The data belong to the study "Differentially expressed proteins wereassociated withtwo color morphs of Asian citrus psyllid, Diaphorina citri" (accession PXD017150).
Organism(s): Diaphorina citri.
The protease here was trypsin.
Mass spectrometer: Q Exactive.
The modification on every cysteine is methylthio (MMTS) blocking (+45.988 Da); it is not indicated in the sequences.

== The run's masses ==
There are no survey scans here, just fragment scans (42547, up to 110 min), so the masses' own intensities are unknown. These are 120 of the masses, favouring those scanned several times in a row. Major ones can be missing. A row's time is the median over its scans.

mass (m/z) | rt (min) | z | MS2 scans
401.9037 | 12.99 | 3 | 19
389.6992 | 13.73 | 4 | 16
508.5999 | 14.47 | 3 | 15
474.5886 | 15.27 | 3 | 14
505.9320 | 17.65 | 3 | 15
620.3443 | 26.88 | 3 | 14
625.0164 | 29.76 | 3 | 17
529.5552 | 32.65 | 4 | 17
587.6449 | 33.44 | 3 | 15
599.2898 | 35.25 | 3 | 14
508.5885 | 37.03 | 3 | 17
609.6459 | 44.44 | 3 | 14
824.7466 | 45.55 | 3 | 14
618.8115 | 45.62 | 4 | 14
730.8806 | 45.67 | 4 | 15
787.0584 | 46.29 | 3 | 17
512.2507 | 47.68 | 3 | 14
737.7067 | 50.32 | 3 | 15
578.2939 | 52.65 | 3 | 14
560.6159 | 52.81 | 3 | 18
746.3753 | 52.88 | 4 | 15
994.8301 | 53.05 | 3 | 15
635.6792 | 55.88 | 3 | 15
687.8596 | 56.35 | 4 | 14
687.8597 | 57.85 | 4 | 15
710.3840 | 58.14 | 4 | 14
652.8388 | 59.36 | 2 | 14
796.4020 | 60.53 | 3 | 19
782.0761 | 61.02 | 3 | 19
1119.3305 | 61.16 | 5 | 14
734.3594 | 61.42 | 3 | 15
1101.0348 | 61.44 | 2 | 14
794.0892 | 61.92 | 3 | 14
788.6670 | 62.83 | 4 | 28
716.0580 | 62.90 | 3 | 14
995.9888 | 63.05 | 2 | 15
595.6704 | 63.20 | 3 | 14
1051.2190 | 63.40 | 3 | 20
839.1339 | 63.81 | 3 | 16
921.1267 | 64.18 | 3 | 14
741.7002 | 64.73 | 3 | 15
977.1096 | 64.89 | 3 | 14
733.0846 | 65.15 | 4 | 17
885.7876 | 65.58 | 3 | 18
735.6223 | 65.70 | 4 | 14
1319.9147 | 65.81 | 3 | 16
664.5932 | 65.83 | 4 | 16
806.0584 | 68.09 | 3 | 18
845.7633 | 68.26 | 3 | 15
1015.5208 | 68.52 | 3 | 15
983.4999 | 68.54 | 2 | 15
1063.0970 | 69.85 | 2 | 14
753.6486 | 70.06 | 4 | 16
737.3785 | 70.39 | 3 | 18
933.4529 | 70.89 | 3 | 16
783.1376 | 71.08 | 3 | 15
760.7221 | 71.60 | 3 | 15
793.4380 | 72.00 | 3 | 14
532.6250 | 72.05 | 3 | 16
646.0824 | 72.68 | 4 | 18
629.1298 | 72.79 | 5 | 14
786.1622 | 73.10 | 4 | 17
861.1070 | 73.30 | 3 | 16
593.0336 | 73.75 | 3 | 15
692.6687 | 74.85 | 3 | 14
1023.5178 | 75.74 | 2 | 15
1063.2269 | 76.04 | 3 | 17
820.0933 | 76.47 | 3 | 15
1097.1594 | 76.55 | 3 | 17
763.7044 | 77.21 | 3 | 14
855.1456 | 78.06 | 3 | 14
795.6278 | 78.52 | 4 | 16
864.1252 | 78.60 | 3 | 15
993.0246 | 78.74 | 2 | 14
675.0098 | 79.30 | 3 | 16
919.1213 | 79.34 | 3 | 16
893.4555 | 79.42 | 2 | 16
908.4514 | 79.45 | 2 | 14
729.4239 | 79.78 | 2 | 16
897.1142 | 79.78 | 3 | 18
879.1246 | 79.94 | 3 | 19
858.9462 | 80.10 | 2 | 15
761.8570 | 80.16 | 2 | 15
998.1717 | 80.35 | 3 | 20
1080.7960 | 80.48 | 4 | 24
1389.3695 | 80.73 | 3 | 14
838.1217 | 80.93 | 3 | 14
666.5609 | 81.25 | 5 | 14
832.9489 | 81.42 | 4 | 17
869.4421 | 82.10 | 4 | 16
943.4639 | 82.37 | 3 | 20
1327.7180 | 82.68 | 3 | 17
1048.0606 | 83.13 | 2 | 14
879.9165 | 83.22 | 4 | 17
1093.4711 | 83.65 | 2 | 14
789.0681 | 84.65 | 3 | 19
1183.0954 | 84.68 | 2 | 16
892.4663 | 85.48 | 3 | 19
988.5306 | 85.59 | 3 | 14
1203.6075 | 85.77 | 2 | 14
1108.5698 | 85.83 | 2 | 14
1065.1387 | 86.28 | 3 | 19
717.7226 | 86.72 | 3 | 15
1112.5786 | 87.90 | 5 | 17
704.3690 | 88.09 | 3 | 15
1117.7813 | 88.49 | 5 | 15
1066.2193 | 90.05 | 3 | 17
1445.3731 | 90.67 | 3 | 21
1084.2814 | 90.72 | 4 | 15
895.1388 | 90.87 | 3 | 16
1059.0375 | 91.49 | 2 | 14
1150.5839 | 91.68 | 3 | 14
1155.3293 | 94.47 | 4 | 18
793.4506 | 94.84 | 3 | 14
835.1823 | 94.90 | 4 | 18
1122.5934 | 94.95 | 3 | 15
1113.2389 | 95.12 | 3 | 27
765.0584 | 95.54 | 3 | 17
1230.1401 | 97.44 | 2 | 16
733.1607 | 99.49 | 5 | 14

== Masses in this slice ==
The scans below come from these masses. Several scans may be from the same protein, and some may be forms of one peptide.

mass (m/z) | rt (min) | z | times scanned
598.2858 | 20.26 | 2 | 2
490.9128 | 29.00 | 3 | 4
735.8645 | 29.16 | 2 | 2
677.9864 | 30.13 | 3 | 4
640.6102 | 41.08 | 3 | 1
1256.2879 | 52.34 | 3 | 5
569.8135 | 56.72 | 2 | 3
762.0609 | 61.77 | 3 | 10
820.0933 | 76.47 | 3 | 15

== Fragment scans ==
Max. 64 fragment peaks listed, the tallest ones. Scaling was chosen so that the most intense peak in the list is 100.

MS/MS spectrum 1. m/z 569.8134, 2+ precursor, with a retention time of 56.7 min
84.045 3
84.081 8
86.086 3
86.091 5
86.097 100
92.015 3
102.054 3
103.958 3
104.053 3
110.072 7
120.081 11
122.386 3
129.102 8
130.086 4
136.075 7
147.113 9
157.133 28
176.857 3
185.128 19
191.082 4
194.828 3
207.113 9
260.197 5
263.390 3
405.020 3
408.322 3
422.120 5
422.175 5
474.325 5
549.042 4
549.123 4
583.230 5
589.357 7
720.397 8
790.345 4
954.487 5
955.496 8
Interpretation: LASFMDTIIK [99%]
What each peak is: 84.081: imm. K-NH3; 86.097: imm. L/I; 104.053: imm. M; 120.081: imm. F; 129.102: y1-H2O; 130.086: y1-NH3; 147.113: y1; 157.133: a2; 185.128: b2; 260.197: y2; 474.325: y4; 589.357: y5; 720.397: y6; 954.487: y8

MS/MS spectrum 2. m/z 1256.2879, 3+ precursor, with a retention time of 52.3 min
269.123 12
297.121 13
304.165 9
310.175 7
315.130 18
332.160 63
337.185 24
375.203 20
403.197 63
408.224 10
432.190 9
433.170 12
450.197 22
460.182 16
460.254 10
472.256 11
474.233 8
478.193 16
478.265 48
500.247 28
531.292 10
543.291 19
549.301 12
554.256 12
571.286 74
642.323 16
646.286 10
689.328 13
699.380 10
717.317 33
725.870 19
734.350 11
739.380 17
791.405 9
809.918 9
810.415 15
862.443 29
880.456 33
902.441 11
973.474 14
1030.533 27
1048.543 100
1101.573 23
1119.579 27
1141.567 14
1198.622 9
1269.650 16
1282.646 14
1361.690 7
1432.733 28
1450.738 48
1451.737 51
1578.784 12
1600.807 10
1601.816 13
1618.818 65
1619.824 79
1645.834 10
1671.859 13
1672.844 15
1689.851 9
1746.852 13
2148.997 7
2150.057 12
Interpretation: EGGAYPAAPAYKPAYAPAPAYAPAPAYAPAPAYAPAYK [90%]
What each peak is: 297.121: b4-H2O; 310.175: y2; 315.130: b4; 332.160: int(AYP); 337.185: int(PAAP); 403.197: int(AYPA); 408.224: int(PAAPA); 450.197: a5; 460.182: b5-H2O; 460.254: y4-H2O; 478.193: b5; 478.265: y4; 500.247: int(PAYAP); 549.301: y5; 571.286: int(PAAPAY); 646.286: b7; 689.328: a8; 717.317: b8; 725.870: y14²⁺; 809.918: y16²⁺; 810.415: y16²⁺ isotope; 880.456: y8; 1048.543: y10; 1119.579: y11; 1282.646: y12; 1450.738: y14; 1451.737: y14 isotope; 1601.816: y16-NH3; 1618.818: y16; 1619.824: y16 isotope; 1672.844: y17-NH3; 1689.851: y17; 1746.852: b18

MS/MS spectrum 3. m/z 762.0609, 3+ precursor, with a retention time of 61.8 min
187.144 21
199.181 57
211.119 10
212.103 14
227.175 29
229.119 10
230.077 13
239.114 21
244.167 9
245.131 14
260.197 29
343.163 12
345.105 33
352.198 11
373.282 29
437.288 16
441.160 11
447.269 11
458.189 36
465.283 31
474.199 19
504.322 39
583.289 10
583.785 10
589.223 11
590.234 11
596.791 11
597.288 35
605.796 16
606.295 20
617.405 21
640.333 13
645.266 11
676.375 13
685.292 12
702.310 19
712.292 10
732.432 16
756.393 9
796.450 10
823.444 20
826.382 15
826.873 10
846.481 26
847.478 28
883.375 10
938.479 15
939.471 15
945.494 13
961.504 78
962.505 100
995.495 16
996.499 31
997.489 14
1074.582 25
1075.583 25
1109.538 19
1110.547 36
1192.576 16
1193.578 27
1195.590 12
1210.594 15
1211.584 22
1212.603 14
Interpretation: no confident match

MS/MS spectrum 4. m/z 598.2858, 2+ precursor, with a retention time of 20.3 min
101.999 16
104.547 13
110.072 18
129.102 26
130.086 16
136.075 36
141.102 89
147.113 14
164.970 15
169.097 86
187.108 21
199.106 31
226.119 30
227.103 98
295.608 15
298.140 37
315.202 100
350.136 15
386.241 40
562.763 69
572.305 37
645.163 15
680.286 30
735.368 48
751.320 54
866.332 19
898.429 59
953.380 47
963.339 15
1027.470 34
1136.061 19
Interpretation: APEYYADAPAK [99%]
What each peak is: 129.102: y1-H2O; 130.086: y1-NH3; 136.075: imm. Y; 141.102: a2; 147.113: y1; 169.097: b2; 199.106: int(PE-CO); 227.103: int(PE); 298.140: b3; 315.202: y3; 350.136: int(YAD); 386.241: y4; 562.763: y10²⁺; 572.305: y6; 735.368: y7; 898.429: y8; 1027.470: y9

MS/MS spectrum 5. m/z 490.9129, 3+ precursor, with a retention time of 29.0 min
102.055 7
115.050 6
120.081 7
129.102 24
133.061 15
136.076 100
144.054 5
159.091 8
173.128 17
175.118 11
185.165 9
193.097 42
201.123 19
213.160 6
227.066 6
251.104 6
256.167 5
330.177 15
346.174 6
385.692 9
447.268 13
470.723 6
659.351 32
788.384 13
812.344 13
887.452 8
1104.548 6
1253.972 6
Interpretation: GYYSLVEPDGSKR [90%]
What each peak is: 102.055: imm. E; 136.076: imm. Y; 173.128: int(SL-CO); 175.118: y1; 185.165: int(LV-CO); 193.097: a2; 201.123: int(SL); 213.160: int(LV); 251.104: int(YS); 330.177: y6²⁺; 385.692: y7-H2O²⁺; 447.268: y4; 659.351: y6; 788.384: y7; 887.452: y8

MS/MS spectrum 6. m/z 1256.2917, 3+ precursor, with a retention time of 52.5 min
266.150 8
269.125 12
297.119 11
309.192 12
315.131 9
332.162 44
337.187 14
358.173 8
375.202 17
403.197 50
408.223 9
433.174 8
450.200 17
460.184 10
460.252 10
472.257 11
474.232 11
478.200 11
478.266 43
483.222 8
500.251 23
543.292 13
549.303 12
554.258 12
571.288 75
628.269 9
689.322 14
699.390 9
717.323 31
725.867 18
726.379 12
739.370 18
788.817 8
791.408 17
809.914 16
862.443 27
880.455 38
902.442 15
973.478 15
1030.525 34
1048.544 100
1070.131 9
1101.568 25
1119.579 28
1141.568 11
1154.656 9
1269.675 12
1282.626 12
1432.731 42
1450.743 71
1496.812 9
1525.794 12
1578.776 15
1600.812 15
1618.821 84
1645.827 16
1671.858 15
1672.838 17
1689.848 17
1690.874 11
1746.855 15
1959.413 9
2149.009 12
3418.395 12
The same precursor as scan 2 and at about the same time. The peaks in common include that scan's y10, y11, y12, y14, y14²⁺, y16, y16²⁺ and y17.
Interpretation: EGGAYPAAPAYKPAYAPAPAYAPAPAYAPAPAYAPAYK [90%]
What each peak is: 266.150: int(PAP); 297.119: b4-H2O; 315.131: b4; 332.162: int(AYP); 337.187: int(PAAP); 403.197: int(AYPA); 408.223: int(PAAPA); 450.200: a5; 460.184: b5-H2O; 460.252: y4-H2O; 478.200: b5; 478.266: y4; 500.251: int(PAYAP); 549.303: y5; 571.288: int(PAAPAY); 628.269: b7-H2O; 689.322: a8; 717.323: b8; 725.867: y14²⁺; 809.914: y16²⁺; 880.455: y8; 1048.544: y10; 1119.579: y11; 1282.626: y12; 1450.743: y14; 1525.794: y30²⁺; 1578.776: b16; 1618.821: y16; 1672.838: y17-NH3; 1689.848: y17; 1746.855: b18; 2149.009: b22

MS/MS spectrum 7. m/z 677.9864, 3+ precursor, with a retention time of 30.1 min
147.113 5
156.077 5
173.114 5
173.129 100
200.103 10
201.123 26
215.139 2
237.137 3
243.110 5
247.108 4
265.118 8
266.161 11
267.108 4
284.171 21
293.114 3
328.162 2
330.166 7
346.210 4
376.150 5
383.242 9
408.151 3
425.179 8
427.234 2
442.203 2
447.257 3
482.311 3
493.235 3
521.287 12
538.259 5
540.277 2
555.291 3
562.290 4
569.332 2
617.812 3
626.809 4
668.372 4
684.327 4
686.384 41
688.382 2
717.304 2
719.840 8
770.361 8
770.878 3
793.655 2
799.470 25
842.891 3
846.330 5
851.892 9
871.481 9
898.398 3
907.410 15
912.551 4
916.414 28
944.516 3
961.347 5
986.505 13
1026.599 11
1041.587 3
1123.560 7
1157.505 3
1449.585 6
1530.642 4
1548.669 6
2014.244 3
Interpretation: TVEYTADEHN[Deamidated]GFNAVVHK [95%]
What each peak is: 147.113: y1; 173.129: a2; 201.123: b2; 237.137: int(VH); 247.108: int(YT-H2O); 265.118: int(YT); 266.161: y2-H2O; 267.108: int(EH); 284.171: y2; 293.114: int(EY); 330.166: b3; 383.242: y3; 482.311: y4; 493.235: b4; 562.290: y10²⁺; 617.812: y11-H2O²⁺; 626.809: y11²⁺; 684.327: y12²⁺; 719.840: y13²⁺; 770.361: y14²⁺; 842.891: y15-H2O²⁺; 851.892: y15²⁺; 871.481: y8; 907.410: y16-H2O²⁺; 916.414: y16²⁺; 986.505: y9; 1123.560: y10

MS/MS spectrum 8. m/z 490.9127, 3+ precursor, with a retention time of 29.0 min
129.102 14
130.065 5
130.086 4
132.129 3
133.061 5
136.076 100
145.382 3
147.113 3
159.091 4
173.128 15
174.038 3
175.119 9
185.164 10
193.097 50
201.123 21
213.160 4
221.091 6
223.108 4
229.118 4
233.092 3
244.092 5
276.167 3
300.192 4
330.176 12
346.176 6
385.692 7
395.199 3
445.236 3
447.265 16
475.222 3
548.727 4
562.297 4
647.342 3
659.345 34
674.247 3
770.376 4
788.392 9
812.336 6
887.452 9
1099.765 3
The same precursor as scan 5 and at about the same time. The peaks in common include scan 5's y1, y4, y6, y6²⁺, y7 and y8.
Interpretation: GYYSLVEPDGSKR [99%]
What each peak is: 136.076: imm. Y; 173.128: int(SL-CO); 175.119: y1; 185.164: int(LV-CO); 193.097: a2; 201.123: int(SL); 213.160: int(LV); 221.091: b2; 229.118: int(VE); 300.192: int(SLV); 330.176: y6²⁺; 385.692: y7-H2O²⁺; 447.265: y4; 562.297: y5; 659.345: y6; 770.376: y7-H2O; 788.392: y7; 887.452: y8

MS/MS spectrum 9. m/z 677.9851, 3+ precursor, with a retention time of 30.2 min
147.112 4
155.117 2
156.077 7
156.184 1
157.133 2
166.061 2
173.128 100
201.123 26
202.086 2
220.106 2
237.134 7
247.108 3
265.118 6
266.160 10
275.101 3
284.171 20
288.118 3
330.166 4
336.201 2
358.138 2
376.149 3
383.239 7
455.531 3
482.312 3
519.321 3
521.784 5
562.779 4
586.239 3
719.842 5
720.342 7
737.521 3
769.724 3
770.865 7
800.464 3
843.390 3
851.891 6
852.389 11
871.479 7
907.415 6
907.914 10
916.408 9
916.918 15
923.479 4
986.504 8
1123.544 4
Same precursor as scan 7 and at about the same time. Recurring here: that scan's y2, y3, y4, y8, y9, y13²⁺, y15²⁺ and y16²⁺.
Interpretation: TVEYTADEHN[Deamidated]GFNAVVHK [98%]
What each peak is: 147.112: y1; 173.128: a2; 201.123: b2; 237.134: int(VH); 247.108: int(YT-H2O); 265.118: int(YT); 266.160: y2-H2O; 284.171: y2; 288.118: int(TAD); 330.166: b3; 336.201: int(VVH); 383.239: y3; 482.312: y4; 719.842: y13²⁺; 720.342: y13²⁺ isotope; 843.390: y15-NH3²⁺; 851.891: y15²⁺; 852.389: y15²⁺ isotope; 871.479: y8; 907.415: y16-H2O²⁺; 907.914: y16-H2O²⁺ isotope; 916.408: y16²⁺; 916.918: y16²⁺ isotope; 986.504: y9

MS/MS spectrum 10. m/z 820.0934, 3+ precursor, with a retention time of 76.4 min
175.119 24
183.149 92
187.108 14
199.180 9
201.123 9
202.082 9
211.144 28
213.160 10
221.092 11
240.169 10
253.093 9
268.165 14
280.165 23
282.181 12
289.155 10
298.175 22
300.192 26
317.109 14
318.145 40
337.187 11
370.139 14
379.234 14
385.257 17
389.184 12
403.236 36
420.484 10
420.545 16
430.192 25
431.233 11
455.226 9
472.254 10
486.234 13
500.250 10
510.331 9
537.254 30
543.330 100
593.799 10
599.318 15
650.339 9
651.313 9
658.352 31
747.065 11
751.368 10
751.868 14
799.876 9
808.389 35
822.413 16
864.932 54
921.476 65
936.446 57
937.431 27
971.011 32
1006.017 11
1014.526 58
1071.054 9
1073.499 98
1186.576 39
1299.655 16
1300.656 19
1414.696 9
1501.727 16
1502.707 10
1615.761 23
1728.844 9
Interpretation: no peptide assigned

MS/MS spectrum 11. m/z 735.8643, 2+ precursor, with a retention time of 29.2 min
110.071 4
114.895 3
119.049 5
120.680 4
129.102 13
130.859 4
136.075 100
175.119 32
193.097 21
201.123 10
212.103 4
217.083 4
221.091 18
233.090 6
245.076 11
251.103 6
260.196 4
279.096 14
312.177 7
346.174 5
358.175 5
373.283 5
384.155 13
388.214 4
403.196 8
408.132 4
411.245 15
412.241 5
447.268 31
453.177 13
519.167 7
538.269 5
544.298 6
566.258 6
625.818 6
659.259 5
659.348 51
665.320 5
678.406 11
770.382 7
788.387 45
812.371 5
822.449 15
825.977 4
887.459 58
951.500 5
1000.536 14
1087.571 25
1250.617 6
The same neutral mass as scan 8, in a different charge state and at about the same time. Recurring here: scan 8's b2, y1, y4, y6, y7 and y8.
Interpretation: GYYSLVEPDGSKR [99%]
What each peak is: 136.075: imm. Y; 175.119: y1; 193.097: a2; 201.123: int(SL); 221.091: b2; 233.090: int(YS-H2O); 251.103: int(YS); 384.155: b3; 447.268: y4; 453.177: b4-H2O; 544.298: y10²⁺; 566.258: b5-H2O; 625.818: y11²⁺; 659.348: y6; 665.320: b6-H2O; 770.382: y7-H2O; 788.387: y7; 812.371: b7; 887.459: y8; 1000.536: y9; 1087.571: y10; 1250.617: y11

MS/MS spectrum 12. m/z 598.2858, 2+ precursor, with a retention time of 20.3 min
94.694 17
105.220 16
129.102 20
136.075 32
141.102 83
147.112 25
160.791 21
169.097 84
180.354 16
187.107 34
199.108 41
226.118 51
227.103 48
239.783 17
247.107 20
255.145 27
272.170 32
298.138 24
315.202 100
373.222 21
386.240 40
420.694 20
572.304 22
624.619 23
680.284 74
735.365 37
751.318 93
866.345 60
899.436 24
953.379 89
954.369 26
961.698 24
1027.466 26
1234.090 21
The same precursor as scan 4 and at about the same time. Recurring here: scan 4's b2, b3, y1, y3, y4, y6, y7 and y9.
Interpretation: APEYYADAPAK [99%]
What each peak is: 129.102: y1-H2O; 136.075: imm. Y; 141.102: a2; 147.112: y1; 169.097: b2; 298.138: b3; 315.202: y3; 386.240: y4; 572.304: y6; 735.365: y7; 1027.466: y9
Probable second peptide in the scan: GSVSDAGCTTPR [z=2] - 272.170: y2; 680.284: y6; 751.318: y7; 866.345: y8; 953.379: y9

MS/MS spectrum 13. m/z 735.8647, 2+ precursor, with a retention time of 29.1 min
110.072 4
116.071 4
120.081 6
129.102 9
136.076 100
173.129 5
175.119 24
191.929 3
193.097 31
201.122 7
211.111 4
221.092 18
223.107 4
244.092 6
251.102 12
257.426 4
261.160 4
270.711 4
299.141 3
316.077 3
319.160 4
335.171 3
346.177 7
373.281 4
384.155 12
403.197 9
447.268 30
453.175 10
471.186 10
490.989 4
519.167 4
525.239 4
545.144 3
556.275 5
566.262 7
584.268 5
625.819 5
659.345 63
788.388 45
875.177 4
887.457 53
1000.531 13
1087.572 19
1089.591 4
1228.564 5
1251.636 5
Same precursor as scan 11 and at about the same time. Shared peaks include that scan's b3, y1, y4, y6, y7, y8, y10 and y11²⁺.
Interpretation: GYYSLVEPDGSKR [99%]
What each peak is: 136.076: imm. Y; 173.129: int(SL-CO); 175.119: y1; 193.097: a2; 201.122: int(SL); 221.092: b2; 223.107: int(YS-CO); 251.102: int(YS); 384.155: b3; 447.268: y4; 453.175: b4-H2O; 471.186: b4; 556.275: a5; 566.262: b5-H2O; 584.268: b5; 625.819: y11²⁺; 659.345: y6; 788.388: y7; 887.457: y8; 1087.572: y10

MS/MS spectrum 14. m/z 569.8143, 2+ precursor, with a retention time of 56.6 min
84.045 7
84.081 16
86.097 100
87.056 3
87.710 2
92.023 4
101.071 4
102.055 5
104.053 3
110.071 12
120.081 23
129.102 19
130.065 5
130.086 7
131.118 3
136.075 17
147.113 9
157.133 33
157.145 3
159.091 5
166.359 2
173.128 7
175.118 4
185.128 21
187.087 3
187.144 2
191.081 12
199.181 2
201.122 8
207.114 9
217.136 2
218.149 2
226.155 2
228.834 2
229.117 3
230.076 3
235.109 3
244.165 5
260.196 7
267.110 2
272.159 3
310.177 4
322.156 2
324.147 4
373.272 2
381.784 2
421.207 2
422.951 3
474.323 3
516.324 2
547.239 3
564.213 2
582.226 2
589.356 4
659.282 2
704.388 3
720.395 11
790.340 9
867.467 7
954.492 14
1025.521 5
The same precursor as scan 1 and at about the same time. Recurring here: scan 1's b2, y1, y2, y4, y5, y6 and y8.
Interpretation: LASFMDTIIK [99%]
What each peak is: 84.081: imm. K-NH3; 86.097: imm. L/I; 104.053: imm. M; 120.081: imm. F; 129.102: y1-H2O; 130.086: y1-NH3; 147.113: y1; 157.133: a2; 185.128: b2; 207.114: int(SF-CO); 235.109: int(SF); 244.165: a3; 260.196: y2; 272.159: b3; 474.323: y4; 589.356: y5; 720.395: y6; 867.467: y7; 954.492: y8; 1025.521: y9

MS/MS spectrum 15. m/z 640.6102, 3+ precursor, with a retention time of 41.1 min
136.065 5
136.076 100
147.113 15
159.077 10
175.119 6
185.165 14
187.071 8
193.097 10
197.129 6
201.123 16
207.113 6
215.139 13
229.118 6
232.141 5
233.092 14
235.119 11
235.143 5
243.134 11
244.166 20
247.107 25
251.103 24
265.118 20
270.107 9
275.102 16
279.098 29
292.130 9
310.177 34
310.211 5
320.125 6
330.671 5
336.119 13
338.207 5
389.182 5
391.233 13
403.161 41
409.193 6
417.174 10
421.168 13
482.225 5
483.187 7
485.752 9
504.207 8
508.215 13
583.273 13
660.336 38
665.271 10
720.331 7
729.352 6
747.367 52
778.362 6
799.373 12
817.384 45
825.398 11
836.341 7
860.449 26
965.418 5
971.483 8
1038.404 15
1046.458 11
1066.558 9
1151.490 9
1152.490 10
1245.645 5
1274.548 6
Interpretation: YDFGYDINDPHTGDYK [99%]
What each peak is: 136.076: imm. Y; 147.113: y1; 251.103: a2; 279.098: b2; 310.177: y2; 320.125: int(DFG); 336.119: int(GYD); 409.193: y7²⁺; 482.225: y4; 483.187: b4; 508.215: int(PHTGD); 583.273: y5; 720.331: y6; 799.373: y7-H2O; 817.384: y7; 1046.458: y9

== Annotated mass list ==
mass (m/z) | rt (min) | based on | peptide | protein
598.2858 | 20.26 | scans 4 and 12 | APEYYADAPAK | LOW QUALITY PROTEIN: cuticle protein 19.8-like (A0A3Q0IIW2)
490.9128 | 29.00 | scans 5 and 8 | GYYSLVEPDGSKR | LOW QUALITY PROTEIN: cuticle protein 19.8-like (A0A3Q0IIW2)
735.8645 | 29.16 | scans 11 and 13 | GYYSLVEPDGSKR | LOW QUALITY PROTEIN: cuticle protein 19.8-like (A0A3Q0IIW2)
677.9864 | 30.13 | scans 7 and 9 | TVEYTADEHN[Deamidated]GFNAVVHK | LOW QUALITY PROTEIN: cuticle protein 19.8-like (A0A3Q0IIW2)
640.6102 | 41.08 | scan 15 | YDFGYDINDPHTGDYK | LOW QUALITY PROTEIN: cuticle protein 19.8-like (A0A3Q0IIW2)
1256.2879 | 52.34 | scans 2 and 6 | EGGAYPAAPAYKPAYAPAPAYAPAPAYAPAPAYAPAYK | LOW QUALITY PROTEIN: cuticle protein 19.8-like (A0A3Q0IIW2)
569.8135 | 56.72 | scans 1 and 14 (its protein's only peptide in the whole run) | LASFMDTIIK | 4a-hydroxytetrahydrobiopterin dehydratase (Q0PXW3) (rests on one peptide)
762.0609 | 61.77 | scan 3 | no label | -
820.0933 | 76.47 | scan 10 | no label | -

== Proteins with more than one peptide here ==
- Scans 2, 4, 5, 6, 7, 8, 9, 11, 12, 13 and 15: 5 peptides of LOW QUALITY PROTEIN: cuticle protein 19.8-like (LOC103504905, A0A3Q0IIW2). These scans cover residues 69-79, 108-176 and 234-249 of its 333 residues.